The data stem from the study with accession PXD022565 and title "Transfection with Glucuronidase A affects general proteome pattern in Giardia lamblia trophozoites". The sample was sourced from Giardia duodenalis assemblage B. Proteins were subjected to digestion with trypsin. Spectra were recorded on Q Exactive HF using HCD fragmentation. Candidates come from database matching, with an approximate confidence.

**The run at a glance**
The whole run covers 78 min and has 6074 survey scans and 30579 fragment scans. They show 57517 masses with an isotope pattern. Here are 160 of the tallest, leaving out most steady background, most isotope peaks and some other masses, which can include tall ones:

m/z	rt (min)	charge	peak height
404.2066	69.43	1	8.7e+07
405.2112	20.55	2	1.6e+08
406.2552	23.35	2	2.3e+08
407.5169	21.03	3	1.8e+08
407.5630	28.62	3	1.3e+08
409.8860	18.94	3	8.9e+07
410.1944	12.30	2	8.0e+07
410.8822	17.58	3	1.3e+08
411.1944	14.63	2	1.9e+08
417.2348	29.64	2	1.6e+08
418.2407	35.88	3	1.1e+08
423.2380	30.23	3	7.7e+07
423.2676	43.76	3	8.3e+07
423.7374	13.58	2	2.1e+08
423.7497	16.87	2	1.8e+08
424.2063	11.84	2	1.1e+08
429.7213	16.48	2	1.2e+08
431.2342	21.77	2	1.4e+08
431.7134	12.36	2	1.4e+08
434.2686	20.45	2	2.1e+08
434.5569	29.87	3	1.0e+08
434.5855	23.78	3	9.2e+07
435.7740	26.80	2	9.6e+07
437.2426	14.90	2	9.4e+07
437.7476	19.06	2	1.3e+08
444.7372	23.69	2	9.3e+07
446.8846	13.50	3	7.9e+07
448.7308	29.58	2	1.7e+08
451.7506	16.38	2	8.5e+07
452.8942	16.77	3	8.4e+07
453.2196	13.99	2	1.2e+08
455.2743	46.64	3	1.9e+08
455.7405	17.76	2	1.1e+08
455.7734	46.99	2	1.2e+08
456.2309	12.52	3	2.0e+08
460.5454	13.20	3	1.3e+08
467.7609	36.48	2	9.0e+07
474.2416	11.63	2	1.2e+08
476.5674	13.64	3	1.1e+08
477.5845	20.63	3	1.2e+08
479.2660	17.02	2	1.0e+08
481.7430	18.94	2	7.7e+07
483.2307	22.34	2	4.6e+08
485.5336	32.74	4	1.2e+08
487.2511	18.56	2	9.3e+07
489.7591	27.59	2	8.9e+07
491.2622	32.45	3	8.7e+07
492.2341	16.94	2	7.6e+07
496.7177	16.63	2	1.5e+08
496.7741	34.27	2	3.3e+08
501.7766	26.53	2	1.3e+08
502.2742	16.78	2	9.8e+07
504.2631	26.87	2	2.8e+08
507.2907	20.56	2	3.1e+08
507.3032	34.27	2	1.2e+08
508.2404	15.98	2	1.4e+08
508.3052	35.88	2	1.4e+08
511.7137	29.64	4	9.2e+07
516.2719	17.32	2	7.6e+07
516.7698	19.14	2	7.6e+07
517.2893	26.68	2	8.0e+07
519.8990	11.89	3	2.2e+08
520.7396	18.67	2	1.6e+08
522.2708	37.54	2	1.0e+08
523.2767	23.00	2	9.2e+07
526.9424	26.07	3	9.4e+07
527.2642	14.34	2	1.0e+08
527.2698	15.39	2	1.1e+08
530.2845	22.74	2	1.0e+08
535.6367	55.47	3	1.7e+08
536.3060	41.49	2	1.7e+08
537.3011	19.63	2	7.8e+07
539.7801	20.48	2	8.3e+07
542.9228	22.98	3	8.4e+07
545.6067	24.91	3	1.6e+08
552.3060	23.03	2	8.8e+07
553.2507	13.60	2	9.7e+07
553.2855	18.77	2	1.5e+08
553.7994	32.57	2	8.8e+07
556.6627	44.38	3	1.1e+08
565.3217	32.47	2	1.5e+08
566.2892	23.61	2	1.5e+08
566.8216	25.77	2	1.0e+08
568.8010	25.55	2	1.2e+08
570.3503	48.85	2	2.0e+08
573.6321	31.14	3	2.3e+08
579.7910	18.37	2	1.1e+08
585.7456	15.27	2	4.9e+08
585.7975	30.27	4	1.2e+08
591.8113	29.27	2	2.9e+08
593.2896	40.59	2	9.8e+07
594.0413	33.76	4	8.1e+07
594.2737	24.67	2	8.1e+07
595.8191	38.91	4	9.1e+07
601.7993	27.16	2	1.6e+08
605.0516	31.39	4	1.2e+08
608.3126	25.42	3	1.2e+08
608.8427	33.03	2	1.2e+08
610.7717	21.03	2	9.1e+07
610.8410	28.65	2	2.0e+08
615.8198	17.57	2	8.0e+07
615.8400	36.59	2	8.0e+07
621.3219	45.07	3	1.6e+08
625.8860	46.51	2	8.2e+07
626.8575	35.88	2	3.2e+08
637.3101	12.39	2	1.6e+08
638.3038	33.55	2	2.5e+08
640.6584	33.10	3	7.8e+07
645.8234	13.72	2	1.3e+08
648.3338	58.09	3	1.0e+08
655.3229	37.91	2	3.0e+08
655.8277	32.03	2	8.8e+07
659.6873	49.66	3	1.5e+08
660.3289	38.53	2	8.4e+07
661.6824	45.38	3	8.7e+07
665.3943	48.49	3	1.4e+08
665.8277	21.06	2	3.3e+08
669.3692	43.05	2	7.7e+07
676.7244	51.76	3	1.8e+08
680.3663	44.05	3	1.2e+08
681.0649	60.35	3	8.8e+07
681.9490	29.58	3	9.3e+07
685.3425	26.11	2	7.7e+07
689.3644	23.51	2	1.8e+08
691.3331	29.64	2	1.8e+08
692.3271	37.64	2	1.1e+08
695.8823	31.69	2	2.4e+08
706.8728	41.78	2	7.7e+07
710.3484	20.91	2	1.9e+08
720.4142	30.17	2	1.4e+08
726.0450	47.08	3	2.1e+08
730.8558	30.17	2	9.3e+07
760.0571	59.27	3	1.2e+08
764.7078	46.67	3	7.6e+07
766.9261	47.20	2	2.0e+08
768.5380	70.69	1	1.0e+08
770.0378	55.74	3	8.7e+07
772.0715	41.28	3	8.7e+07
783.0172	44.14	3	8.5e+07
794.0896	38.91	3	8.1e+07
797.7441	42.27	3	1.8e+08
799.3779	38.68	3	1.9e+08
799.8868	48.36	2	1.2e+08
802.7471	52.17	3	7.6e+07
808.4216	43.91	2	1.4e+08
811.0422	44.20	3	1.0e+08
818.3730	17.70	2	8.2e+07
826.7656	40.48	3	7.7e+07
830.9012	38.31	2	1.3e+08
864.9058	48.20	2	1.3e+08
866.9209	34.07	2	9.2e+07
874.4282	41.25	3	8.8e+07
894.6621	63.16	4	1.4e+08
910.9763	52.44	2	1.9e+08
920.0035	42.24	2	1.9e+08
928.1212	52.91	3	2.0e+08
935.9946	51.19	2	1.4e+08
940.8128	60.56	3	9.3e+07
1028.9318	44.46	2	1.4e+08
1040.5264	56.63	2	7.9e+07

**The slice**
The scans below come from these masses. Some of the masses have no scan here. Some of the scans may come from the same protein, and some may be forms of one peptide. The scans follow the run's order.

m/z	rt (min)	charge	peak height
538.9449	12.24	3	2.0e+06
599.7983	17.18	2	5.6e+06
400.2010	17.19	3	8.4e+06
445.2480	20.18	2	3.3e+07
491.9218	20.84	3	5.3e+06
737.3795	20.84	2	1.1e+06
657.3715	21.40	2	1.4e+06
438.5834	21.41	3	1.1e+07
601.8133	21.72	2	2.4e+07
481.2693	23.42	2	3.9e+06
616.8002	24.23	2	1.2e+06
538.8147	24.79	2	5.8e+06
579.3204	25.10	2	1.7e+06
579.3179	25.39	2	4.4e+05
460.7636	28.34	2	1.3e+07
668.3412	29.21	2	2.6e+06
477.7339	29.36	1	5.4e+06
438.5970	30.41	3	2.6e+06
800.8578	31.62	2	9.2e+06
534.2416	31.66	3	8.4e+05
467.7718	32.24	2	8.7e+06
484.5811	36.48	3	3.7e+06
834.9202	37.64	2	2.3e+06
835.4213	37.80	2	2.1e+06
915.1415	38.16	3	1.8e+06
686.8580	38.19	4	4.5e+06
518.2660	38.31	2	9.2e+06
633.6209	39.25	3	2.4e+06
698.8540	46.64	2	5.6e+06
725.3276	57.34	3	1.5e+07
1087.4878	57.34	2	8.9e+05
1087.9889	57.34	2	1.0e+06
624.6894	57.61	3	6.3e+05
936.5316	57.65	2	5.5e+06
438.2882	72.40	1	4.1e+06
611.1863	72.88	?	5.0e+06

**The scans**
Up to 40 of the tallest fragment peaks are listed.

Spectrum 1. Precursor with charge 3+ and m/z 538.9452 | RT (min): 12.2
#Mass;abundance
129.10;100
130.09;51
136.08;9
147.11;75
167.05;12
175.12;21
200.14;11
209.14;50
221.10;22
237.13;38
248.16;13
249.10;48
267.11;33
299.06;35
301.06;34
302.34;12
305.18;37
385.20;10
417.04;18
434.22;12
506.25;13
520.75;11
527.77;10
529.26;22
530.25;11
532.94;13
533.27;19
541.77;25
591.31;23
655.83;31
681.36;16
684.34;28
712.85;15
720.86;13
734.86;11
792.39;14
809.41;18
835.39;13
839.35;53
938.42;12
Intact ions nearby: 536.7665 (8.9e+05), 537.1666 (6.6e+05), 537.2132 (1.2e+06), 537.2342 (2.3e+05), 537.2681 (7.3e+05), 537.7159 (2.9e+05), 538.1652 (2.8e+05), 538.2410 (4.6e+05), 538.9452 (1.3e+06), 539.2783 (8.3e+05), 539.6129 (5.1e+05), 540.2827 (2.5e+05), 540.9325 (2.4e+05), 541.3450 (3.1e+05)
Putative IDs:
1. RRTPEEQNAVEGTK (0.99)
Marked peaks: 147.11 (y1), 248.16 (y2), 305.18 (y3), 434.22 (y4), 385.20 (b6^2), 506.25 (b8^2), 541.77 (b9^2), 591.31 (b10^2), 655.83 (b11^2), 684.34 (b12^2), 734.86 (b13^2), 129.10 (y1-18), 130.09 (y1-17), 720.86 (y13-18^2), 532.94 (parent-18^3), 533.27 (parent-17^3)

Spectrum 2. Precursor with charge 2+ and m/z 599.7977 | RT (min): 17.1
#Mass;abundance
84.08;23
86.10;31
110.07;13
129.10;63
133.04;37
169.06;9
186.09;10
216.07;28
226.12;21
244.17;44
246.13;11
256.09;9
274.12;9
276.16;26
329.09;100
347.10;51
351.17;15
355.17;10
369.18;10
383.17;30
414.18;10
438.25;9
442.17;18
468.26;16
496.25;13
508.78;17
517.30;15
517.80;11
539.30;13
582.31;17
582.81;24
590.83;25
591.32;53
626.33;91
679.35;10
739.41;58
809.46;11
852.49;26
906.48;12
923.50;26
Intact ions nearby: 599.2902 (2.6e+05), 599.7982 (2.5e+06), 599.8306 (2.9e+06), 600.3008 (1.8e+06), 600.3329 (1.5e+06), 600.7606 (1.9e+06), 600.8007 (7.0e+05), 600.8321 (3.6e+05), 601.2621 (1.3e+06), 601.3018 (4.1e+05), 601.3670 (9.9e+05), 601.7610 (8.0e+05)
Putative IDs:
1. EGC[Carbamidomethyl]LISTGHPK (0.99)
Source protein: 40S ribosomal protein S3 (QR46_4390, A0A132NNJ7)
Marked peaks: 244.17 (y2), 438.25 (y4), 539.30 (y5), 626.33 (y6), 739.41 (y7), 852.49 (y8), 347.10 (b3), 129.10 (y1-18), 169.06 (b2-18), 329.09 (b3-18), 442.17 (b4-18), 246.13 (int. C[Carbamidomethyl]L-28), 274.12 (int. C[Carbamidomethyl]L), 383.17 (int. STGH), 84.08 (imm K-17), 86.10 (imm L/I), 110.07 (imm H), 133.04 (imm C(cam))

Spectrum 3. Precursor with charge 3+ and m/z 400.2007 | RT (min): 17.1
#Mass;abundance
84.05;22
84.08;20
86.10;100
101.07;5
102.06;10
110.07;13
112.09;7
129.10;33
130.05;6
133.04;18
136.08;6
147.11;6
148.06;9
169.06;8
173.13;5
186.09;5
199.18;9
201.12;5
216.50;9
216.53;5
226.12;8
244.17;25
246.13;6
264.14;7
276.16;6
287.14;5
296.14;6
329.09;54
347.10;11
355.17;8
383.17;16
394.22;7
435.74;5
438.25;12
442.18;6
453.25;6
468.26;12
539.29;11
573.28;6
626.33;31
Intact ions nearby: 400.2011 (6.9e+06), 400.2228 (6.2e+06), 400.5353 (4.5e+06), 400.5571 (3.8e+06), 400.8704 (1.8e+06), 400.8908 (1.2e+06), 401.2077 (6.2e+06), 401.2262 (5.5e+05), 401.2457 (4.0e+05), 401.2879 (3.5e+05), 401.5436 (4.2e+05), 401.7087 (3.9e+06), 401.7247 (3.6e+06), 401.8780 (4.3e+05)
Same neutral mass as scan 2, at another charge and at about the same time. The peaks in common include scan 2's b3, y2, y4, y5 and y6.
Putative IDs:
1. EGC[Carbamidomethyl]LISTGHPK (0.99)
Source protein: 40S ribosomal protein S3 (QR46_4390, A0A132NNJ7)
Marked peaks: 147.11 (y1), 244.17 (y2), 438.25 (y4), 539.29 (y5), 626.33 (y6), 347.10 (b3), 129.10 (y1-18), 169.06 (b2-18), 329.09 (b3-18), 442.18 (b4-18), 102.06 (a1), 173.13 (int. IS-28), 201.12 (int. IS), 296.14 (int. TGH), 383.17 (int. STGH), 84.05 (imm E-18), 84.08 (imm K-17), 86.10 (imm L/I), 110.07 (imm H), 133.04 (imm C(cam))

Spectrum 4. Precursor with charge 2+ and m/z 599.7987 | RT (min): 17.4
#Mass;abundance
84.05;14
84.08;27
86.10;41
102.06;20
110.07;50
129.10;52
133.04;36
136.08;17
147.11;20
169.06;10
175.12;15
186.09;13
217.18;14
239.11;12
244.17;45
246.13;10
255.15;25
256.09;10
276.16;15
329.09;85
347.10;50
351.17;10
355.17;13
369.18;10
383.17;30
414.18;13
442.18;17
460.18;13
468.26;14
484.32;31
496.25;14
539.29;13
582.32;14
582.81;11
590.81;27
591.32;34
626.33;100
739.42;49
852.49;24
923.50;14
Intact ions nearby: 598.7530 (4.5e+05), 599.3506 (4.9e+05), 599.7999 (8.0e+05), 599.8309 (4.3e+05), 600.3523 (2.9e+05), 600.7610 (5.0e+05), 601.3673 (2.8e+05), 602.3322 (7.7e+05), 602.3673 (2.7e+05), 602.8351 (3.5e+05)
Same precursor as scan 2 and at about the same time. Recurring here: scan 2's b3, y2, y5, y6, y7 and y8.
Putative IDs:
1. EGC[Carbamidomethyl]LISTGHPK (0.99)
Source protein: 40S ribosomal protein S3 (QR46_4390, A0A132NNJ7)
Marked peaks: 147.11 (y1), 244.17 (y2), 539.29 (y5), 626.33 (y6), 739.42 (y7), 852.49 (y8), 347.10 (b3), 460.18 (b4), 129.10 (y1-18), 169.06 (b2-18), 329.09 (b3-18), 442.18 (b4-18), 102.06 (a1), 383.17 (int. STGH), 84.05 (imm E-18), 84.08 (imm K-17), 86.10 (imm L/I), 110.07 (imm H), 133.04 (imm C(cam))

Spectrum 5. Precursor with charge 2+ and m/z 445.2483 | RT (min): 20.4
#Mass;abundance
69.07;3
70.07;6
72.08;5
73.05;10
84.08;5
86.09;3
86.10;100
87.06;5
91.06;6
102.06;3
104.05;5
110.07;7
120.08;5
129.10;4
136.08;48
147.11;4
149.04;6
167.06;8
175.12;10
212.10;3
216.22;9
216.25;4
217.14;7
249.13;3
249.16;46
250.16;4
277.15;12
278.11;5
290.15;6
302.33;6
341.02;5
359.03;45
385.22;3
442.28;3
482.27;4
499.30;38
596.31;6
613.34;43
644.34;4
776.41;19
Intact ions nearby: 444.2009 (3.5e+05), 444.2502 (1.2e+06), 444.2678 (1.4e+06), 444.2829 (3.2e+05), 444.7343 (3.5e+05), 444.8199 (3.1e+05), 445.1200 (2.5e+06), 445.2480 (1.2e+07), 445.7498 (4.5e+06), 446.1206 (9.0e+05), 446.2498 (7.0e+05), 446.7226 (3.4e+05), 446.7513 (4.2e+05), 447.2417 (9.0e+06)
Putative IDs:
1. IYNPNIR (0.98)
Source protein: 40S ribosomal protein S3 (QR46_4390, A0A132NNJ7)
Marked peaks: 175.12 (y1), 499.30 (y4), 250.16 (y4^2), 613.34 (y5), 776.41 (y6), 277.15 (b2), 385.22 (y3-17), 482.27 (y4-17), 596.31 (y5-17), 249.16 (a2), 212.10 (int. NP), 278.11 (int. YN), 70.07 (imm P), 86.10 (imm L/I), 87.06 (imm N), 136.08 (imm Y)

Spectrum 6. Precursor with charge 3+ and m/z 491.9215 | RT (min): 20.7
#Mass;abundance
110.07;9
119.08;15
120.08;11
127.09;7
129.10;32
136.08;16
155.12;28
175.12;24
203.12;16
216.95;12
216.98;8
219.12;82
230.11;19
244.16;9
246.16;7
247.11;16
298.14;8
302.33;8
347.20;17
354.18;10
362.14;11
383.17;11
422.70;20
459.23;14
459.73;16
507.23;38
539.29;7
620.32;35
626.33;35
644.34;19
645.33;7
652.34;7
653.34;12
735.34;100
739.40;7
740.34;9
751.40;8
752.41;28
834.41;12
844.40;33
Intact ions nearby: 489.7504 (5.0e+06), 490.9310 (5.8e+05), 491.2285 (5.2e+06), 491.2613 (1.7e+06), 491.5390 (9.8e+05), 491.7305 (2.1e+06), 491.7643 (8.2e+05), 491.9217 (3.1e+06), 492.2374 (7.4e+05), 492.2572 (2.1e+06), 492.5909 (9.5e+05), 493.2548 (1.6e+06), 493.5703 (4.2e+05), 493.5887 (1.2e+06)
Against scan 4, this peptide measures about 275.16 Da heavier. The peaks in common include that scan's y2, y5, y6 and y7. Moved by the same mass: scan 4's b4 to 735.34 (b6 here).
Putative IDs:
1. FKEGC[Carbamidomethyl]LISTGHPK (0.90)
Source protein: 40S ribosomal protein S3 (QR46_4390, A0A132NNJ7)
Marked peaks: 244.16 (y2), 539.29 (y5), 626.33 (y6), 739.40 (y7), 735.34 (b6), 129.10 (y1-18), 459.23 (b8-18^2), 459.73 (b8-17^2), 383.17 (int. STGH), 110.07 (imm H), 120.08 (imm F)
Likely co-fragmented peptide: M[Oxidation]VDIC[Carbamidomethyl]TAR (2+), giving 175.12 (y1), 246.16 (y2), 247.11 (b2), 347.20 (y3), 362.14 (b3), 507.23 (y4), 620.32 (y5), 834.41 (y7)

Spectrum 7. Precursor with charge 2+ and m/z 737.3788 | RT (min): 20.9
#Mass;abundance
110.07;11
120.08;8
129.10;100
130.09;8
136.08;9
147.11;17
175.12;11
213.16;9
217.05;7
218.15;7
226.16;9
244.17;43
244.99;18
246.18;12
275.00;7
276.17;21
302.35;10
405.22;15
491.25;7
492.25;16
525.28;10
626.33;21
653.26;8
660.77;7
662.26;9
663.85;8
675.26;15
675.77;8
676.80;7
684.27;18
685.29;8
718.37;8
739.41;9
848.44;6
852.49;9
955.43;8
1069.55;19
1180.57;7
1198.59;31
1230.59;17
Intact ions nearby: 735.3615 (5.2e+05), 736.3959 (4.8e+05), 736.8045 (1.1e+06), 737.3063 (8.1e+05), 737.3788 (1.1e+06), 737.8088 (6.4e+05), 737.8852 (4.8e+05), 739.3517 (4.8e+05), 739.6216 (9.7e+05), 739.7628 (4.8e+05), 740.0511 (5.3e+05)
Same neutral mass as scan 6, in a different charge state and at about the same time. Recurring here: that scan's y2, y6 and y7.
Putative IDs:
1. FKEGC[Carbamidomethyl]LISTGHPK (0.99)
Source protein: 40S ribosomal protein S3 (QR46_4390, A0A132NNJ7)
Marked peaks: 147.11 (y1), 244.17 (y2), 626.33 (y6), 739.41 (y7), 852.49 (y8), 1069.55 (y10), 1198.59 (y11), 663.85 (y12^2), 276.17 (b2), 405.22 (b3), 848.44 (b7), 1230.59 (b11), 129.10 (y1-18), 130.09 (y1-17), 226.16 (y2-18), 1180.57 (y11-18), 110.07 (imm H), 120.08 (imm F)

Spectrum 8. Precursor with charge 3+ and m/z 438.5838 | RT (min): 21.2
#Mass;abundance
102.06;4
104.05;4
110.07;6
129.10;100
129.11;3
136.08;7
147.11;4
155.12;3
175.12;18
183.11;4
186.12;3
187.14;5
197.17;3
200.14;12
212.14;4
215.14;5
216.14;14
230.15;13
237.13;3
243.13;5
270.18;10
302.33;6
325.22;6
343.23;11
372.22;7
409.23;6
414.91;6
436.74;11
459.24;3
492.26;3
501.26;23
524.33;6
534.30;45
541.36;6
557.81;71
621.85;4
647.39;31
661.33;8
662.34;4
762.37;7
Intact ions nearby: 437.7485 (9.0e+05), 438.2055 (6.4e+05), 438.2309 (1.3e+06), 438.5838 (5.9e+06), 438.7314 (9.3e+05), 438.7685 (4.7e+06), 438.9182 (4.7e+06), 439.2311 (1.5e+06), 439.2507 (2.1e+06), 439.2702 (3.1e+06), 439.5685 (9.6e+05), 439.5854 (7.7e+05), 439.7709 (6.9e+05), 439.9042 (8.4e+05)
Putative IDs:
1. AKLEEAMPIRR (0.99)
Source protein: 40S ribosomal protein S3 (QR46_4390, A0A132NNJ7)
Marked peaks: 175.12 (y1), 541.36 (y4), 372.22 (y6^2), 436.74 (y7^2), 501.26 (y8^2), 557.81 (y9^2), 621.85 (y10^2), 414.91 (y10^3), 200.14 (b2), 524.33 (y4-17), 183.11 (b2-17), 102.06 (imm E), 104.05 (imm M), 129.11 (imm R)

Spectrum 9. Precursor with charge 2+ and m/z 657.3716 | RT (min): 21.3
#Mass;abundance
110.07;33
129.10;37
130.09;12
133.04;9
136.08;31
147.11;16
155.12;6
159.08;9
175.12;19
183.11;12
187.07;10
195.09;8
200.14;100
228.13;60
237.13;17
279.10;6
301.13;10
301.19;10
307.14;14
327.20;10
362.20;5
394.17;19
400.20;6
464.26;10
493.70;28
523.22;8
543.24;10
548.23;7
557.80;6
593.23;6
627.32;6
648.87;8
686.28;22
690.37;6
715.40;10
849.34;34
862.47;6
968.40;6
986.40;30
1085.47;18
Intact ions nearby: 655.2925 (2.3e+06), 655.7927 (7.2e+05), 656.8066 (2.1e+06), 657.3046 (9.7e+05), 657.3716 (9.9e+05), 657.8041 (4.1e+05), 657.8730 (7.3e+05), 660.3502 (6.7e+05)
The same neutral mass as scan 8, at another charge and at about the same time. The peaks in common include scan 8's b2, y1 and y9^2.
Putative IDs:
1. AKLEEAMPIRR (0.60)
Source protein: 40S ribosomal protein S3 (QR46_4390, A0A132NNJ7), if the peptide is right
Marked peaks: 175.12 (y1), 557.80 (y9^2), 200.14 (b2), 183.11 (b2-17), 648.87 (parent-17^2)
Likely co-fragmented peptide: NIVHYYESC[Carbamidomethyl]K (2+), giving 147.11 (y1), 228.13 (b2), 307.14 (y2), 327.20 (b3), 394.17 (y3), 464.26 (b4), 523.22 (y4), 627.32 (b5), 686.28 (y5), 849.34 (y6), 986.40 (y7), 1085.47 (y8)

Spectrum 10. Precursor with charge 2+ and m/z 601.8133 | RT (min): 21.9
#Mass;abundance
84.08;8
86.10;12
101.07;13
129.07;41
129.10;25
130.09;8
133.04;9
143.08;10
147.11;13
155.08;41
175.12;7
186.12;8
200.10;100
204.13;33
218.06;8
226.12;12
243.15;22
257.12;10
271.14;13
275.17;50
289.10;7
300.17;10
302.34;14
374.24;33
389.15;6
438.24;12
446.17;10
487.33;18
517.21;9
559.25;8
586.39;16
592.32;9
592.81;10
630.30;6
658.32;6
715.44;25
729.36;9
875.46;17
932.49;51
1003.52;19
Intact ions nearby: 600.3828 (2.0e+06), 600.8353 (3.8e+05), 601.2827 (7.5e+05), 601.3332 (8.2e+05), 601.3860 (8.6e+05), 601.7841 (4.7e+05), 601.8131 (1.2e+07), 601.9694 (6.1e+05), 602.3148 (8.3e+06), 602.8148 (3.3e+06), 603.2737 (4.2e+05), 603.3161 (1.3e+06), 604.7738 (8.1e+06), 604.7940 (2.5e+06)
Putative IDs:
1. AGAAGC[Carbamidomethyl]EVIVAGK (0.99)
Source protein: 40S ribosomal protein S3 (QR46_4390, A0A132NNJ7)
Marked peaks: 147.11 (y1), 204.13 (y2), 275.17 (y3), 374.24 (y4), 586.39 (y6), 715.44 (y7), 875.46 (y8), 438.24 (y8^2), 932.49 (y9), 1003.52 (y10), 129.07 (b2), 200.10 (b3), 271.14 (b4), 129.10 (y1-18), 130.09 (y1-17), 186.12 (y2-18), 101.07 (a2), 243.15 (a4), 592.81 (parent-18^2), 143.08 (int. AA), 218.06 (int. GC[Carbamidomethyl]), 257.12 (int. GAAG), 289.10 (int. AGC[Carbamidomethyl]), 389.15 (int. C[Carbamidomethyl]EV), 446.17 (int. GC[Carbamidomethyl]EV), 84.08 (imm K-17), 86.10 (imm L/I), 133.04 (imm C(cam))

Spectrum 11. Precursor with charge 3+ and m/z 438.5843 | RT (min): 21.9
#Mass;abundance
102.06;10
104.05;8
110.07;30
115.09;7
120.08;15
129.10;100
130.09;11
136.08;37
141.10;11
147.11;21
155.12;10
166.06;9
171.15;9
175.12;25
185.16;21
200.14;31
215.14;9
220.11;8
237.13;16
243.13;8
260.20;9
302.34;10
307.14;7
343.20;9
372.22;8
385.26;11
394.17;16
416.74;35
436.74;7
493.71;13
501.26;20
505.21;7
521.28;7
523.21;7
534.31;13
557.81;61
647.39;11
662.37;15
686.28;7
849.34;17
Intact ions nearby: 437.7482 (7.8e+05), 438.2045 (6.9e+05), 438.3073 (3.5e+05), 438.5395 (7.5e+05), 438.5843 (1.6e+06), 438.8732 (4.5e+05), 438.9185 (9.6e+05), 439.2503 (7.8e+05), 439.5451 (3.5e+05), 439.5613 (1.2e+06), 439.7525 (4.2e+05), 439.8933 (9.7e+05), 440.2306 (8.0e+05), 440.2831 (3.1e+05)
Same precursor as scan 8. Shared peaks include scan 8's b2, y1, y6^2, y7^2, y8^2 and y9^2.
Putative IDs:
1. AKLEEAMPIRR (0.99)
Source protein: 40S ribosomal protein S3 (QR46_4390, A0A132NNJ7)
Marked peaks: 175.12 (y1), 372.22 (y6^2), 436.74 (y7^2), 501.26 (y8^2), 557.81 (y9^2), 200.14 (b2), 102.06 (imm E), 104.05 (imm M)

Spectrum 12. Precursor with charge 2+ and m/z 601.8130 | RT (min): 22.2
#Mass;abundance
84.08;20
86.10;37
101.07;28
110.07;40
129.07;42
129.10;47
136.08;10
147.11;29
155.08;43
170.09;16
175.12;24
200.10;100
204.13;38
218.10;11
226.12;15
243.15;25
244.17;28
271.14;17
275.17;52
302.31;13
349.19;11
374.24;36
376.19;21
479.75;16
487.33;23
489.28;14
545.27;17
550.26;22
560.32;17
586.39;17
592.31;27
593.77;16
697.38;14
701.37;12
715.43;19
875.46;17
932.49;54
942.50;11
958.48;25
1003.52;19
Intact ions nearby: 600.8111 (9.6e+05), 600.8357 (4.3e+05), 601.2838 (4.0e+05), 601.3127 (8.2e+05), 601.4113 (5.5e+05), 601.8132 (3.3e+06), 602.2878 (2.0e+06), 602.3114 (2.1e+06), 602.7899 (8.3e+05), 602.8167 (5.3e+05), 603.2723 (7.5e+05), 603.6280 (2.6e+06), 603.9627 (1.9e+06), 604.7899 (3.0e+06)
The same precursor as scan 10 and at about the same time. Recurring here: scan 10's y2, y3, y4, y6, y7, y8, y9 and y10.
Putative IDs:
1. AGAAGC[Carbamidomethyl]EVIVAGK (0.99)
Source protein: 40S ribosomal protein S3 (QR46_4390, A0A132NNJ7)
Marked peaks: 147.11 (y1), 204.13 (y2), 275.17 (y3), 374.24 (y4), 487.33 (y5), 586.39 (y6), 715.43 (y7), 875.46 (y8), 932.49 (y9), 1003.52 (y10), 129.07 (b2), 200.10 (b3), 271.14 (b4), 129.10 (y1-18), 101.07 (a2), 243.15 (a4), 84.08 (imm K-17), 86.10 (imm L/I)

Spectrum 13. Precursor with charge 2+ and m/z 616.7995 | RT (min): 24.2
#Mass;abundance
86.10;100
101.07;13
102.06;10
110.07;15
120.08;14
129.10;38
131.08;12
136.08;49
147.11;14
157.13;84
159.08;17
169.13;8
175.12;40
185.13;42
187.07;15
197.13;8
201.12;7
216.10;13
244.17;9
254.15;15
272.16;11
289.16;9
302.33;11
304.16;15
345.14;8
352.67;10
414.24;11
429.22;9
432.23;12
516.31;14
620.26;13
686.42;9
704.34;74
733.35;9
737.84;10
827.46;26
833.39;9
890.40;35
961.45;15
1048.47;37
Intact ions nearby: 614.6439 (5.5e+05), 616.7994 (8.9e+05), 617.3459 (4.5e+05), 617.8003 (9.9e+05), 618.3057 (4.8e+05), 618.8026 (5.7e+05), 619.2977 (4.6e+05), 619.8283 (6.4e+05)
Putative IDs:
1. AISAGEPSDMVR (0.99)
Marked peaks: 175.12 (y1), 704.34 (y6), 352.67 (y6^2), 890.40 (y8), 1048.47 (y10), 185.13 (b2), 272.16 (b3), 254.15 (b3-18), 157.13 (a2), 244.17 (a3), 131.08 (int. SA-28), 159.08 (int. SA), 187.07 (int. GE), 201.12 (int. IS), 216.10 (int. SAG), 345.14 (int. SAGE), 86.10 (imm L/I), 102.06 (imm E)

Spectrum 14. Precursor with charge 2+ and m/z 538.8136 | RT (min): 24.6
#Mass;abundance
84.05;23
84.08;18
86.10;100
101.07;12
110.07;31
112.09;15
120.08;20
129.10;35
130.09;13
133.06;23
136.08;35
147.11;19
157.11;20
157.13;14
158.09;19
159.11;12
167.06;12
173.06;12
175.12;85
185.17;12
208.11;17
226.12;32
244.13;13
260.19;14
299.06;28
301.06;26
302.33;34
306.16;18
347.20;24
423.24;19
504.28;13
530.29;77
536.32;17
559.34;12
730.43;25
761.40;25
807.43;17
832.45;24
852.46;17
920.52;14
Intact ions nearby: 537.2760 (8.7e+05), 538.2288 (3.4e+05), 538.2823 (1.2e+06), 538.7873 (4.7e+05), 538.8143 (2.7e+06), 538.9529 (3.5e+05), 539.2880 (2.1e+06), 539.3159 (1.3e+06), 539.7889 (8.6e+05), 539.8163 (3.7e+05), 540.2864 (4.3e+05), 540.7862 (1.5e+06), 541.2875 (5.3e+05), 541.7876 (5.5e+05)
Putative IDs:
1. RIFLAEATR (0.99)
Source protein: 40S ribosomal protein S3 (QR46_4390, A0A132NNJ7)
Marked peaks: 175.12 (y1), 347.20 (y3), 807.43 (y7), 920.52 (y8), 730.43 (b6), 157.11 (y1-18), 158.09 (y1-17), 84.05 (imm E-18), 86.10 (imm L/I), 112.09 (imm R-17), 120.08 (imm F)
Likely co-fragmented peptide: GSVASDAEVLK (2+), giving 147.11 (y1), 244.13 (b3), 260.19 (y2), 559.34 (y5), 761.40 (y7), 832.45 (y8)

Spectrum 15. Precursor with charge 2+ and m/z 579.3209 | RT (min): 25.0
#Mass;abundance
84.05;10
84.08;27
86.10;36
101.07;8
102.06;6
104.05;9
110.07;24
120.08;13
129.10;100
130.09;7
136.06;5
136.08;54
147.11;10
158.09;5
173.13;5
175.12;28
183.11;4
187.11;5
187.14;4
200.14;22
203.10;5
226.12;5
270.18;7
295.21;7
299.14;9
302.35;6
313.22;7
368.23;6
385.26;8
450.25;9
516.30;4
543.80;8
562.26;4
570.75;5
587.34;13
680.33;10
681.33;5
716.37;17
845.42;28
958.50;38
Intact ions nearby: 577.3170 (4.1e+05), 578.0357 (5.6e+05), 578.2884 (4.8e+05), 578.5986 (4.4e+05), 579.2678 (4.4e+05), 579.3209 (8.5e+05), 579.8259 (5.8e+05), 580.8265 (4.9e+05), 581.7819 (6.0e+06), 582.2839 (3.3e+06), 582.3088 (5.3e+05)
Relative to scan 8, this peptide measures about 156.10 Da lighter. Shared peaks include that scan's b2 and y1. Shifted by that mass, divided by the ion's charge: that scan's y4 to 385.26 (y3 here), y10^2 to 543.80 (y9^2 here).
Putative IDs:
1. AKLEEAMPIR (0.99)
Source protein: 40S ribosomal protein S3 (QR46_4390, A0A132NNJ7)
Marked peaks: 175.12 (y1), 385.26 (y3), 516.30 (y4), 587.34 (y5), 716.37 (y6), 845.42 (y7), 958.50 (y8), 543.80 (y9^2), 200.14 (b2), 313.22 (b3), 158.09 (y1-17), 368.23 (y3-17), 183.11 (b2-17), 295.21 (b3-18), 84.05 (imm E-18), 84.08 (imm K-17), 86.10 (imm L/I), 102.06 (imm E), 104.05 (imm M)

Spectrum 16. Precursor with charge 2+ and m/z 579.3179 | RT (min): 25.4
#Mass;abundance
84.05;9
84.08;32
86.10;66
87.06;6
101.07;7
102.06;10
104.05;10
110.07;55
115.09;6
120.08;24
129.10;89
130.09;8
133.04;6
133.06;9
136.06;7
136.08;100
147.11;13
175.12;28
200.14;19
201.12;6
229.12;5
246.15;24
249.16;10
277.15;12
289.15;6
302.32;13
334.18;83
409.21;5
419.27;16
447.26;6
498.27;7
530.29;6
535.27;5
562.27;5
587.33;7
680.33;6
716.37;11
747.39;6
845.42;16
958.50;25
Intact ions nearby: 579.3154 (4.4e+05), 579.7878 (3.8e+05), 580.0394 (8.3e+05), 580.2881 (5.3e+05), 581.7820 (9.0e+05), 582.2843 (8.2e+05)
The same precursor as scan 15 and at about the same time. Recurring here: scan 15's b2, y1, y5, y6, y7 and y8.
Putative IDs:
1. AKLEEAMPIR (0.90)
Source protein: 40S ribosomal protein S3 (QR46_4390, A0A132NNJ7)
Marked peaks: 175.12 (y1), 587.33 (y5), 716.37 (y6), 845.42 (y7), 958.50 (y8), 200.14 (b2), 277.15 (b5-18^2), 84.05 (imm E-18), 84.08 (imm K-17), 86.10 (imm L/I), 102.06 (imm E), 104.05 (imm M)

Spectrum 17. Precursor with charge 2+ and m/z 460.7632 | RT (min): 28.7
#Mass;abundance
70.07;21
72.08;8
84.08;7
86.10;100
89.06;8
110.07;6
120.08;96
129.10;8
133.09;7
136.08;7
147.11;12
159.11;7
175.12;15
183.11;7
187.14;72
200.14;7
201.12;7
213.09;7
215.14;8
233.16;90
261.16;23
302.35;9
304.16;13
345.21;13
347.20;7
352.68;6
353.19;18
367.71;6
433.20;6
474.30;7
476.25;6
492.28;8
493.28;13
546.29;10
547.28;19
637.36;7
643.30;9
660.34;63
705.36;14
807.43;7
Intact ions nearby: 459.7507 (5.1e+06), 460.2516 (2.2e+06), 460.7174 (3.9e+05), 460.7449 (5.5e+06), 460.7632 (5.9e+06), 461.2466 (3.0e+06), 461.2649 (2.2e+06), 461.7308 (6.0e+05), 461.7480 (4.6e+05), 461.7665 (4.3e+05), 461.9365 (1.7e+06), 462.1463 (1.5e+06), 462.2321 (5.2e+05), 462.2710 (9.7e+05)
Relative to scan 14, this peptide measures about 156.10 Da lighter. Shared peaks include that scan's y1, y3 and y7.
Putative IDs:
1. IFLAEATR (0.90)
Source protein: 40S ribosomal protein S3 (QR46_4390, A0A132NNJ7)
Marked peaks: 175.12 (y1), 347.20 (y3), 476.25 (y4), 547.28 (y5), 807.43 (y7), 261.16 (b2), 233.16 (a2), 86.10 (imm L/I), 120.08 (imm F)

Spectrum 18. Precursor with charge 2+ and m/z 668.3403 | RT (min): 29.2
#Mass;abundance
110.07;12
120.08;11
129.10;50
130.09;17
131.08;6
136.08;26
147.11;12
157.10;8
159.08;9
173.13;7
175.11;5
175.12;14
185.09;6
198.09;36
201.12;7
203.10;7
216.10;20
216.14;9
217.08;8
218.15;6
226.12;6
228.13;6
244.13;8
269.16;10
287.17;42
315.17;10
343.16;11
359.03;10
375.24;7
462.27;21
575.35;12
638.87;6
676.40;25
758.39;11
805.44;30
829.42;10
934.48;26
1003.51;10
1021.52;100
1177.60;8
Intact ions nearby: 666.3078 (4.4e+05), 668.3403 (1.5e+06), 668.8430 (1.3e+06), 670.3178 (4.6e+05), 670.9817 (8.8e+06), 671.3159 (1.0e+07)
Putative IDs:
1. ASGVSEETISSLR (0.99)
Marked peaks: 175.12 (y1), 375.24 (y3), 462.27 (y4), 575.35 (y5), 676.40 (y6), 805.44 (y7), 934.48 (y8), 1021.52 (y9), 1177.60 (y11), 159.08 (b2), 216.10 (b3), 315.17 (b4), 1003.51 (y9-18), 198.09 (b3-18), 131.08 (a2), 287.17 (a4), 129.10 (int. GV-28), 157.10 (int. GV), 173.13 (int. IS-28), 201.12 (int. IS), 217.08 (int. SE), 226.12 (int. SGV-18), 244.13 (int. SGV)

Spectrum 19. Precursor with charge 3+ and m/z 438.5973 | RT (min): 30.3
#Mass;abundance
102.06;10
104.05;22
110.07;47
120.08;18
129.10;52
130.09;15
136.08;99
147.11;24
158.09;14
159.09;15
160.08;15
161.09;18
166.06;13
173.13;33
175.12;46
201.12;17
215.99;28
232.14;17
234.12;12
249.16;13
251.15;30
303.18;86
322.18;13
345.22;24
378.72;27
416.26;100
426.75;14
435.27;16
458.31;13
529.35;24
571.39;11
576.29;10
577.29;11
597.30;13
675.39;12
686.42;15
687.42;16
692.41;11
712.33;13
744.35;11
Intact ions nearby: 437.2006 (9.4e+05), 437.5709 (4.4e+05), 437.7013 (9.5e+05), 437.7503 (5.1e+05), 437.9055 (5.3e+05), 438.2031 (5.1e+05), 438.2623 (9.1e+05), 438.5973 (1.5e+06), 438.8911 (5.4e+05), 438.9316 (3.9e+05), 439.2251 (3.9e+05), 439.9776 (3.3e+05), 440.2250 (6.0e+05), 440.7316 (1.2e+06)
Putative IDs:
1. LHKIEYLLAGR with an M+1 precursor (0.99)
Source protein: 40S ribosomal protein S3 (QR46_4390, A0A132NNJ7)
Marked peaks: 175.12 (y1), 232.14 (y2), 303.18 (y3), 416.26 (y4), 529.35 (y5), 692.41 (y6), 251.15 (b2), 158.09 (y1-17), 675.39 (y6-17), 102.06 (imm E), 110.07 (imm H), 136.08 (imm Y)

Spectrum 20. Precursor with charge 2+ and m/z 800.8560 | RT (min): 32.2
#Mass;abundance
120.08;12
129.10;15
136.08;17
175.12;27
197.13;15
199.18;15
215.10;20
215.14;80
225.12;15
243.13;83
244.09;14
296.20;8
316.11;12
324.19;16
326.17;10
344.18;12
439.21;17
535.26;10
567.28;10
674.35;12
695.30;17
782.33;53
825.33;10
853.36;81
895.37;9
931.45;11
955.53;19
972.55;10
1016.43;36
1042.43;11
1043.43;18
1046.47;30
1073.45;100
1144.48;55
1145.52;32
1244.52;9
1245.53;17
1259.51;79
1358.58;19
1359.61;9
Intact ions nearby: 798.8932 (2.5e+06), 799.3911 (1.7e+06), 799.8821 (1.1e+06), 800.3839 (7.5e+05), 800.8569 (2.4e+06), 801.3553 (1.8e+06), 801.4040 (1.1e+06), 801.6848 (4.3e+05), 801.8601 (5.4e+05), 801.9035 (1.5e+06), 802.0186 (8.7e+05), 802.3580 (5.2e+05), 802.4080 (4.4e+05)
Putative IDs:
1. ELVDAGYASC[Carbamidomethyl]SLC[Carbamidomethyl]R (0.99)
Source protein: 40S ribosomal protein S3 (QR46_4390, A0A132NNJ7)
Marked peaks: 175.12 (y1), 535.26 (y4), 695.30 (y5), 782.33 (y6), 853.36 (y7), 1016.43 (y8), 1073.45 (y9), 1144.48 (y10), 1259.51 (y11), 1358.58 (y12), 243.13 (b2), 225.12 (b2-18), 324.19 (b3-18), 567.28 (b6-18), 215.14 (a2), 215.10 (int. VD), 244.09 (int. DAG), 136.08 (imm Y)
Likely co-fragmented peptide: LETLVDEQGAEIER (2+), giving 344.18 (b3), 674.35 (y6), 931.45 (y8), 1046.47 (y9)

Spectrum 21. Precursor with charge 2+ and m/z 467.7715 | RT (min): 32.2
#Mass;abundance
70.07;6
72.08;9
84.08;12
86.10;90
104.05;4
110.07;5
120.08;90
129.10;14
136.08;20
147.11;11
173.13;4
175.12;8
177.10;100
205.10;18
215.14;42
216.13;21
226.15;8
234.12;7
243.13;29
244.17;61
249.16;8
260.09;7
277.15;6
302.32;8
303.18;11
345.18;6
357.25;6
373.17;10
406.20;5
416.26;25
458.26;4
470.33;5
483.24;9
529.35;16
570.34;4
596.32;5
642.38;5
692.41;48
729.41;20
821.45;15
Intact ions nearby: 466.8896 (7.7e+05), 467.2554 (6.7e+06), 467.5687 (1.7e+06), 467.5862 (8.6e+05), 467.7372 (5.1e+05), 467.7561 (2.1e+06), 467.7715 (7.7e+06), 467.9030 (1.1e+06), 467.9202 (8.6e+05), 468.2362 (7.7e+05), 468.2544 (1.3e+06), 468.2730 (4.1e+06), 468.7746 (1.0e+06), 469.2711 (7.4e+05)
Putative IDs:
1. IEYLLAGR (0.99)
Source protein: 40S ribosomal protein S3 (QR46_4390, A0A132NNJ7)
Marked peaks: 175.12 (y1), 303.18 (y3), 416.26 (y4), 529.35 (y5), 692.41 (y6), 821.45 (y7), 243.13 (b2), 406.20 (b3), 215.14 (a2), 86.10 (imm L/I), 136.08 (imm Y)

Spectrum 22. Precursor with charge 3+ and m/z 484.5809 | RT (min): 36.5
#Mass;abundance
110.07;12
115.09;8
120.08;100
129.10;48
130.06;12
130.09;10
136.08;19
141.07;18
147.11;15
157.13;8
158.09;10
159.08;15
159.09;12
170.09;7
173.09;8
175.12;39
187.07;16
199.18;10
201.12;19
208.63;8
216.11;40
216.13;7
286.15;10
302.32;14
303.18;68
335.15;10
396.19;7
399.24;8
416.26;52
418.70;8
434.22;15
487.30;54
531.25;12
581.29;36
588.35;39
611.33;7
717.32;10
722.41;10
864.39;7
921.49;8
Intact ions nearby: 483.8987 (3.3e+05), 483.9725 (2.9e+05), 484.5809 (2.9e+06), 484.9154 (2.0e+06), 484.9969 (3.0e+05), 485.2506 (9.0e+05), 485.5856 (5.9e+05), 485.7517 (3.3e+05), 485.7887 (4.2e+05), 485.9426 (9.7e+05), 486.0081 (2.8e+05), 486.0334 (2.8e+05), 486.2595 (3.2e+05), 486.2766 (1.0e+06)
Putative IDs:
1. ADSKEWFTAIGAR (0.99)
Marked peaks: 175.12 (y1), 303.18 (y3), 416.26 (y4), 208.63 (y4^2), 487.30 (y5), 588.35 (y6), 921.49 (y8), 187.07 (b2), 717.32 (b6), 864.39 (b7), 158.09 (y1-17), 286.15 (y3-17), 159.08 (a2), 173.09 (int. TA), 216.13 (int. SK), 531.25 (int. SKEW), 120.08 (imm F), 159.09 (imm W)

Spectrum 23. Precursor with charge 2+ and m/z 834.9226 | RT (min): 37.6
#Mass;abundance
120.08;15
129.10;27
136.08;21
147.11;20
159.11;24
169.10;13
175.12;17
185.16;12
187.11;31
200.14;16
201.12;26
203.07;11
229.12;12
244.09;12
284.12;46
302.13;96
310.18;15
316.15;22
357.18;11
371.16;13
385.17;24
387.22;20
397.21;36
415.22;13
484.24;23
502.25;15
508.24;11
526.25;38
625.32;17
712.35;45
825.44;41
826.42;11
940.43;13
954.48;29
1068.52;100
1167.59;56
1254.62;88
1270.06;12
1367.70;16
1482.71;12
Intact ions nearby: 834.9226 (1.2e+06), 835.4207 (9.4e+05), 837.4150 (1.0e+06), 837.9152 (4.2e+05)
Putative IDs:
1. VSDLSVNELSVESYK (0.99)
Marked peaks: 147.11 (y1), 310.18 (y2), 397.21 (y3), 526.25 (y4), 625.32 (y5), 712.35 (y6), 825.44 (y7), 954.48 (y8), 1068.52 (y9), 1167.59 (y10), 1254.62 (y11), 1367.70 (y12), 187.11 (b2), 302.13 (b3), 415.22 (b4), 502.25 (b5), 129.10 (y1-18), 508.24 (y4-18), 169.10 (b2-18), 284.12 (b3-18), 484.24 (b5-18), 159.11 (a2), 387.22 (a4), 201.12 (int. LS), 203.07 (int. SD), 229.12 (int. DL), 244.09 (int. NE), 316.15 (int. SDL), 357.18 (int. NEL), 136.08 (imm Y)

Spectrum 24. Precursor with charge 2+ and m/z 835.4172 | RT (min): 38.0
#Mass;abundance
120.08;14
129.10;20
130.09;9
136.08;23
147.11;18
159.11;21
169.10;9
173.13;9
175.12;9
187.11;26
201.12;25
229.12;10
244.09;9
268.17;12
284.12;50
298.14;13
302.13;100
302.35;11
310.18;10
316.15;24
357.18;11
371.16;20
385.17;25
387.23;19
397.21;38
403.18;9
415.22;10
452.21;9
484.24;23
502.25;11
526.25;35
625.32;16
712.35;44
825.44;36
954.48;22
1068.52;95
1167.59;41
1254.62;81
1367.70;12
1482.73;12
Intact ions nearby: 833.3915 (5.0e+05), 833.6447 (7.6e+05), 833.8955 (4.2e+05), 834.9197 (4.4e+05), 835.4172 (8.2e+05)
Putative IDs:
1. VSDLSVNELSVESYK with an M+1 precursor (0.99)
Marked peaks: 147.11 (y1), 310.18 (y2), 397.21 (y3), 526.25 (y4), 625.32 (y5), 712.35 (y6), 825.44 (y7), 954.48 (y8), 1068.52 (y9), 1167.59 (y10), 1254.62 (y11), 1367.70 (y12), 1482.73 (y13), 187.11 (b2), 302.13 (b3), 415.22 (b4), 502.25 (b5), 129.10 (y1-18), 130.09 (y1-17), 169.10 (b2-18), 284.12 (b3-18), 484.24 (b5-18), 159.11 (a2), 387.23 (a4), 173.13 (int. LS-28), 201.12 (int. LS), 229.12 (int. DL), 244.09 (int. NE), 298.14 (int. SDL-18), 316.15 (int. SDL), 357.18 (int. NEL), 403.18 (int. SDLS), 136.08 (imm Y)

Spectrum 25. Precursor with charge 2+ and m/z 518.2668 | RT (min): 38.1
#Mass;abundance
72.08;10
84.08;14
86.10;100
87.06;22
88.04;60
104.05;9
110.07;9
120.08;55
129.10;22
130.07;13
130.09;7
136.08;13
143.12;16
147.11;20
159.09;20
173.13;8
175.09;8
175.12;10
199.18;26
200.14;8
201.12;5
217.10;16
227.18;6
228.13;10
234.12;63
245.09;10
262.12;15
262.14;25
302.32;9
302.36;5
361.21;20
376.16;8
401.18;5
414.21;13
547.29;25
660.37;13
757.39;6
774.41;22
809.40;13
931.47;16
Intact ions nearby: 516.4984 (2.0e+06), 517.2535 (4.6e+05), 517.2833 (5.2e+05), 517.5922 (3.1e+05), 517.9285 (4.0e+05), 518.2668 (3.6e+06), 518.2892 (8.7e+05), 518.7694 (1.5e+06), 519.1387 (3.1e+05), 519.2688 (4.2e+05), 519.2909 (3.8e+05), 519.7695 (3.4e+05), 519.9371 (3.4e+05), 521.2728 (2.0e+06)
Putative IDs:
1. NFNIWVDK (0.99)
Source protein: 40S ribosomal protein S3 (QR46_4390, A0A132NNJ7)
Marked peaks: 147.11 (y1), 361.21 (y3), 547.29 (y4), 660.37 (y5), 774.41 (y6), 262.12 (b2), 376.16 (b3), 129.10 (y1-18), 130.09 (y1-17), 757.39 (y6-17), 245.09 (b2-17), 87.06 (a1), 234.12 (a2), 200.14 (int. NI-28), 228.13 (int. NI), 401.18 (int. WVD), 414.21 (int. NIW), 72.08 (imm V), 84.08 (imm K-17), 86.10 (imm L/I), 88.04 (imm D), 120.08 (imm F), 159.09 (imm W)

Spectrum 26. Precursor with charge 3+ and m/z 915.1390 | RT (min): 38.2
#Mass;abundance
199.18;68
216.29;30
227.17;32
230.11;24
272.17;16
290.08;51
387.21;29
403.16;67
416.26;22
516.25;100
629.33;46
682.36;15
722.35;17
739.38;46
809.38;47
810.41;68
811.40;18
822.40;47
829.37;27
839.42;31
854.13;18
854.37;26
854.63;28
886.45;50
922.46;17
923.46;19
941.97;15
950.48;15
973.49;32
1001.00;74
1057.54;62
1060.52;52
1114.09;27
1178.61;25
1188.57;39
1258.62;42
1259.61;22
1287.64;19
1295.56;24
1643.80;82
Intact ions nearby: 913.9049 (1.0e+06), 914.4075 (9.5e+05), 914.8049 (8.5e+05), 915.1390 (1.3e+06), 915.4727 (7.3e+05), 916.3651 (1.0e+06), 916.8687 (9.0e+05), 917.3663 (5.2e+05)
Putative IDs:
1. IIC[Carbamidomethyl]EIITQKPVC[Carbamidomethyl]VQSYAGHEALGR with an M+1 precursor (0.99)
Marked peaks: 416.26 (y4), 682.36 (y6), 739.38 (y7), 973.49 (y9), 1060.52 (y10), 1188.57 (y11), 1287.64 (y12), 1643.80 (y15), 822.40 (y15^2), 886.45 (y16^2), 950.48 (y17^2), 1001.00 (y18^2), 1057.54 (y19^2), 1114.09 (y20^2), 1178.61 (y21^2), 1258.62 (y22^2), 839.42 (y22^3), 227.17 (b2), 387.21 (b3), 516.25 (b4), 629.33 (b5), 941.97 (y17-17^2), 199.18 (a2), 230.11 (int. TQ), 290.08 (int. C[Carbamidomethyl]E), 403.16 (int. IC[Carbamidomethyl]E)

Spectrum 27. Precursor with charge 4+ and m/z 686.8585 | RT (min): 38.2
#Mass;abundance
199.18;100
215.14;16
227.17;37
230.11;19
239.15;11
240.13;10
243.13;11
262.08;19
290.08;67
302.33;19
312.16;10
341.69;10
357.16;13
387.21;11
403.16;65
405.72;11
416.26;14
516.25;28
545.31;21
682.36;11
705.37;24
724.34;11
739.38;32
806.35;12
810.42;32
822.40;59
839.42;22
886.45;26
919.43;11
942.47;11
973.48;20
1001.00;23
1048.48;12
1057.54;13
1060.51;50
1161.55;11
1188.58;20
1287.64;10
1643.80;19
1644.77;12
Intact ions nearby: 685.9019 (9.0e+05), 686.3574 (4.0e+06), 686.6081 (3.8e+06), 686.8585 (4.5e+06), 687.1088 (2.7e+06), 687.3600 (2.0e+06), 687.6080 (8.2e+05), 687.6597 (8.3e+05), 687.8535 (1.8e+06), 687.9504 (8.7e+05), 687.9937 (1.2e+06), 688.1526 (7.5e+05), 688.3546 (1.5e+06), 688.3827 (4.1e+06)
Putative IDs:
1. IIC[Carbamidomethyl]EIITQKPVC[Carbamidomethyl]VQSYAGHEALGR with an M+2 precursor (0.99)
Marked peaks: 416.26 (y4), 545.31 (y5), 682.36 (y6), 341.69 (y6^2), 739.38 (y7), 810.42 (y8), 405.72 (y8^2), 973.48 (y9), 1060.51 (y10), 1188.58 (y11), 1287.64 (y12), 724.34 (y13^2), 1643.80 (y15), 822.40 (y15^2), 886.45 (y16^2), 1001.00 (y18^2), 1057.54 (y19^2), 705.37 (y19^3), 839.42 (y22^3), 227.17 (b2), 387.21 (b3), 516.25 (b4), 199.18 (a2), 215.14 (int. IT), 230.11 (int. TQ), 243.13 (int. EI), 262.08 (int. C[Carbamidomethyl]E-28), 290.08 (int. C[Carbamidomethyl]E), 357.16 (int. PVC[Carbamidomethyl]), 403.16 (int. IC[Carbamidomethyl]E)

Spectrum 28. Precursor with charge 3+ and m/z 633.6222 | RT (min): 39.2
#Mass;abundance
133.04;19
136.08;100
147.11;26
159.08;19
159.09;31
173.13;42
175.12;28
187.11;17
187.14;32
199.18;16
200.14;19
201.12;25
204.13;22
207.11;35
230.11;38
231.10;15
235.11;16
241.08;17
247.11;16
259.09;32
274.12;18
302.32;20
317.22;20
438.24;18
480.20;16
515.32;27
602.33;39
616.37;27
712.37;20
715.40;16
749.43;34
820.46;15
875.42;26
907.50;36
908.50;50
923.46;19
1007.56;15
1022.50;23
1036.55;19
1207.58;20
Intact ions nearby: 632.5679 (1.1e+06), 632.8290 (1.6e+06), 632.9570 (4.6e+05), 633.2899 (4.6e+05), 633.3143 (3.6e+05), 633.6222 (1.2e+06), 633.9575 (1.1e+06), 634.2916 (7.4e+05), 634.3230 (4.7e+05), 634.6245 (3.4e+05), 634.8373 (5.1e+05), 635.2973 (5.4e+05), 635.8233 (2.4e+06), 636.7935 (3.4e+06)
Putative IDs:
1. FSENDVNAFYEEHIGK (0.99)
Marked peaks: 147.11 (y1), 204.13 (y2), 317.22 (y3), 712.37 (y6), 875.42 (y7), 1022.50 (y8), 1207.58 (y10), 235.11 (b2), 187.11 (y2-17), 207.11 (a2), 136.08 (imm Y)

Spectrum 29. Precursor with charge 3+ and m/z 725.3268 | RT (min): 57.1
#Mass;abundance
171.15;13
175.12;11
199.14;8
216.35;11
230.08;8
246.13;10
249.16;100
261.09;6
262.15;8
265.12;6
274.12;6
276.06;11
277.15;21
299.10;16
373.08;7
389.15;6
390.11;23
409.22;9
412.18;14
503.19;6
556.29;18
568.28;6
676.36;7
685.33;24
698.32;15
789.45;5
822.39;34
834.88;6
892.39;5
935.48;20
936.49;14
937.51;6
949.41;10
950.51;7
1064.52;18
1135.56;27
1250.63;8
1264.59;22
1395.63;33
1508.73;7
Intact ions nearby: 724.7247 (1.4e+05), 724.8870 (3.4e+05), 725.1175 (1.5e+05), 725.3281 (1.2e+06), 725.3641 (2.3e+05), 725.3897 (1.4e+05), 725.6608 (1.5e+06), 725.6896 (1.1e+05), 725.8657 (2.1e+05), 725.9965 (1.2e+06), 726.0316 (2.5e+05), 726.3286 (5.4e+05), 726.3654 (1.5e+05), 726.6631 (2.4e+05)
Putative IDs:
1. YLNDC[Carbamidomethyl]IMEAELHEFFSR (0.99)
Source protein: 40S ribosomal protein S3 (QR46_4390, A0A132NNJ7)
Marked peaks: 175.12 (y1), 262.15 (y2), 409.22 (y3), 556.29 (y4), 685.33 (y5), 822.39 (y6), 935.48 (y7), 1064.52 (y8), 1135.56 (y9), 568.28 (y9^2), 1264.59 (y10), 1395.63 (y11), 698.32 (y11^2), 1508.73 (y12), 834.88 (y13^2), 892.39 (y14^2), 949.41 (y15^2), 277.15 (b2), 249.16 (a2), 230.08 (int. ND), 246.13 (int. C[Carbamidomethyl]I-28), 261.09 (int. ME), 274.12 (int. C[Carbamidomethyl]I), 276.06 (int. DC[Carbamidomethyl]), 389.15 (int. DC[Carbamidomethyl]I), 390.11 (int. NDC[Carbamidomethyl]), 503.19 (int. LNDC[Carbamidomethyl])

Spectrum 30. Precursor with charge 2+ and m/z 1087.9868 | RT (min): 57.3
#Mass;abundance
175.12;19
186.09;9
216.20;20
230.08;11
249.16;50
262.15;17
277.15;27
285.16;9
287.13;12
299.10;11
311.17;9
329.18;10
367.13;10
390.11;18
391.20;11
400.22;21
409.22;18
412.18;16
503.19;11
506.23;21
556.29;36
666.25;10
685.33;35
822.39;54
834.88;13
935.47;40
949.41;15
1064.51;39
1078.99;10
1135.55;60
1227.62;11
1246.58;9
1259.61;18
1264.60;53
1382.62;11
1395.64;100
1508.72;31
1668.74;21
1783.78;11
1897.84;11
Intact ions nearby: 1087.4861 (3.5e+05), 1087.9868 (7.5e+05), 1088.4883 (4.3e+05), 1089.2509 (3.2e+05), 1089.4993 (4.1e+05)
Putative IDs:
1. YLNDC[Carbamidomethyl]IMEAELHEFFSR with an M+1 precursor (0.99)
Source protein: 40S ribosomal protein S3 (QR46_4390, A0A132NNJ7)
Marked peaks: 175.12 (y1), 262.15 (y2), 409.22 (y3), 556.29 (y4), 685.33 (y5), 822.39 (y6), 935.47 (y7), 1064.51 (y8), 1135.55 (y9), 1264.60 (y10), 1395.64 (y11), 1508.72 (y12), 1668.74 (y13), 834.88 (y13^2), 1783.78 (y14), 1897.84 (y15), 949.41 (y15^2), 277.15 (b2), 391.20 (b3), 506.23 (b4), 666.25 (b5), 1246.58 (y10-18), 249.16 (a2), 1078.99 (parent-17^2), 230.08 (int. ND), 390.11 (int. NDC[Carbamidomethyl]), 503.19 (int. LNDC[Carbamidomethyl])

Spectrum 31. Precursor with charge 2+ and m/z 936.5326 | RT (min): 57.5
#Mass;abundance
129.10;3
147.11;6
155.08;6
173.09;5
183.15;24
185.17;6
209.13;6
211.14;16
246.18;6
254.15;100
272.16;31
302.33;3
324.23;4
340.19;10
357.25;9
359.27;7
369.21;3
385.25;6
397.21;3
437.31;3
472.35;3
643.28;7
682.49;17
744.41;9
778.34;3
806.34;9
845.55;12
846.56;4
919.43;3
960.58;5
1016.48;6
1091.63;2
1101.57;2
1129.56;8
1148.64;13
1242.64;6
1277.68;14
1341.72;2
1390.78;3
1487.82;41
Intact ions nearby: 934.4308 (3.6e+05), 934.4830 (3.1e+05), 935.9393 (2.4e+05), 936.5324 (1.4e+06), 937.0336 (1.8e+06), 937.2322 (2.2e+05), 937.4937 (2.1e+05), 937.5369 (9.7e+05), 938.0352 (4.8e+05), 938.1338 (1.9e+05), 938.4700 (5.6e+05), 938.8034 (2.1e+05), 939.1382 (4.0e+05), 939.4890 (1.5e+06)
Putative IDs:
1. ATVIPIEGMDYPLIIVK (0.99)
Marked peaks: 147.11 (y1), 246.18 (y2), 359.27 (y3), 472.35 (y4), 682.49 (y6), 845.55 (y7), 960.58 (y8), 1148.64 (y10), 1277.68 (y11), 1390.78 (y12), 1487.82 (y13), 744.41 (y13^2), 173.09 (b2), 272.16 (b3), 385.25 (b4), 129.10 (y1-18), 155.08 (b2-18), 254.15 (b3-18), 357.25 (a4), 183.15 (int. IP-28), 211.14 (int. IP), 324.23 (int. IPI), 340.19 (int. PIE), 397.21 (int. PIEG), 437.31 (int. PLII), 643.28 (int. PIEGMD)

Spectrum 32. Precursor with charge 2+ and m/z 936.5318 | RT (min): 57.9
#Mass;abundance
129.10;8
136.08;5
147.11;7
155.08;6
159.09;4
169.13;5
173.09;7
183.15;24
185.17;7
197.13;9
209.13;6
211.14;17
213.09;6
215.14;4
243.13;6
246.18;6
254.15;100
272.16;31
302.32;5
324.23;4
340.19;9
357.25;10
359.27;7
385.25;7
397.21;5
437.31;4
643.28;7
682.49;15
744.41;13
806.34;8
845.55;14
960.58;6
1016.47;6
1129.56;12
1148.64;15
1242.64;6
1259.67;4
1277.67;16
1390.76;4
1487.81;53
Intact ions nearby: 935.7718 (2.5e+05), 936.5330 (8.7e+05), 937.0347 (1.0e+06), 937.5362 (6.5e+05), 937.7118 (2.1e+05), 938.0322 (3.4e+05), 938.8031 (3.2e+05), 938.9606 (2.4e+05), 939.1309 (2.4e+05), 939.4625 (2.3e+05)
Same precursor as scan 31 and at about the same time. Shared peaks include that scan's y6, y7, y8, y10, y11, y12, y13 and y13^2.
Putative IDs:
1. ATVIPIEGMDYPLIIVK (0.99)
Marked peaks: 147.11 (y1), 246.18 (y2), 359.27 (y3), 682.49 (y6), 845.55 (y7), 960.58 (y8), 1148.64 (y10), 1277.67 (y11), 1390.76 (y12), 1487.81 (y13), 744.41 (y13^2), 173.09 (b2), 272.16 (b3), 385.25 (b4), 129.10 (y1-18), 1259.67 (y11-18), 155.08 (b2-18), 254.15 (b3-18), 357.25 (a4), 183.15 (int. IP-28), 211.14 (int. IP), 215.14 (int. IE-28), 243.13 (int. IE), 324.23 (int. IPI), 340.19 (int. PIE), 397.21 (int. PIEG), 437.31 (int. PLII), 643.28 (int. PIEGMD), 136.08 (imm Y)

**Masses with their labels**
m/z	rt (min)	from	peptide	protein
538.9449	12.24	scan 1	RRTPEEQNAVEGTK	-
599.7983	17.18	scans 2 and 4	EGC[Carbamidomethyl]LISTGHPK	40S ribosomal protein S3 (A0A132NNJ7)
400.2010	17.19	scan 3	EGC[Carbamidomethyl]LISTGHPK	40S ribosomal protein S3 (A0A132NNJ7)
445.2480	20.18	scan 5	IYNPNIR	40S ribosomal protein S3 (A0A132NNJ7)
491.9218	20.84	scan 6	FKEGC[Carbamidomethyl]LISTGHPK	40S ribosomal protein S3 (A0A132NNJ7)
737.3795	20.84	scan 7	FKEGC[Carbamidomethyl]LISTGHPK	40S ribosomal protein S3 (A0A132NNJ7)
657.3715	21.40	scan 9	AKLEEAMPIRR (uncertain)	40S ribosomal protein S3 (A0A132NNJ7), if the peptide is right
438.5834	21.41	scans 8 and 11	AKLEEAMPIRR	40S ribosomal protein S3 (A0A132NNJ7)
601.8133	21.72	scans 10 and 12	AGAAGC[Carbamidomethyl]EVIVAGK	40S ribosomal protein S3 (A0A132NNJ7)
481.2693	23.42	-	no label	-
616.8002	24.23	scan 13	AISAGEPSDMVR	-
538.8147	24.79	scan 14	RIFLAEATR	40S ribosomal protein S3 (A0A132NNJ7)
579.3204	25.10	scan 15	AKLEEAMPIR	40S ribosomal protein S3 (A0A132NNJ7)
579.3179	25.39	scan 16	AKLEEAMPIR	40S ribosomal protein S3 (A0A132NNJ7)
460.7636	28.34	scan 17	IFLAEATR	40S ribosomal protein S3 (A0A132NNJ7)
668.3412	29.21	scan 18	ASGVSEETISSLR	-
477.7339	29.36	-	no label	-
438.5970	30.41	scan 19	LHKIEYLLAGR with an M+1 precursor	40S ribosomal protein S3 (A0A132NNJ7)
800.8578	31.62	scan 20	ELVDAGYASC[Carbamidomethyl]SLC[Carbamidomethyl]R	40S ribosomal protein S3 (A0A132NNJ7)
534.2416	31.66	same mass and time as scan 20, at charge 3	ELVDAGYASC[Carbamidomethyl]SLC[Carbamidomethyl]R	40S ribosomal protein S3 (A0A132NNJ7)
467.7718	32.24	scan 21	IEYLLAGR	40S ribosomal protein S3 (A0A132NNJ7)
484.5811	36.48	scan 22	ADSKEWFTAIGAR	-
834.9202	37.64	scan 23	VSDLSVNELSVESYK	-
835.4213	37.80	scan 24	VSDLSVNELSVESYK with an M+1 precursor	-
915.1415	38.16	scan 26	IIC[Carbamidomethyl]EIITQKPVC[Carbamidomethyl]VQSYAGHEALGR with an M+1 precursor	-
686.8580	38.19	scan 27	IIC[Carbamidomethyl]EIITQKPVC[Carbamidomethyl]VQSYAGHEALGR with an M+2 precursor	-
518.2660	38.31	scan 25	NFNIWVDK	40S ribosomal protein S3 (A0A132NNJ7)
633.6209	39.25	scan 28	FSENDVNAFYEEHIGK	-
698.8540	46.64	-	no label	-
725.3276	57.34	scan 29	YLNDC[Carbamidomethyl]IMEAELHEFFSR	40S ribosomal protein S3 (A0A132NNJ7)
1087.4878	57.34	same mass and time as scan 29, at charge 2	YLNDC[Carbamidomethyl]IMEAELHEFFSR	40S ribosomal protein S3 (A0A132NNJ7)
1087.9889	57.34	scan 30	YLNDC[Carbamidomethyl]IMEAELHEFFSR with an M+1 precursor	40S ribosomal protein S3 (A0A132NNJ7)
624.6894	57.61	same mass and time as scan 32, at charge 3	ATVIPIEGMDYPLIIVK	-
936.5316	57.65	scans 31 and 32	ATVIPIEGMDYPLIIVK	-
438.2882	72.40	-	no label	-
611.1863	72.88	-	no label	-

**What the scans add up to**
- Scans 2, 3, 4, 5, 6, 7, 8, 10, 11, 12, 14, 15, 16, 17, 19, 20, 21, 25, 29 and 30: 13 peptides of 40S ribosomal protein S3 (QR46_4390, A0A132NNJ7). These scans cover residues 17-47, 72-82, 89-96, 113-123, 135-147, 158-179 and 194-200 of its 217 residues. Scan 9 may belong here too.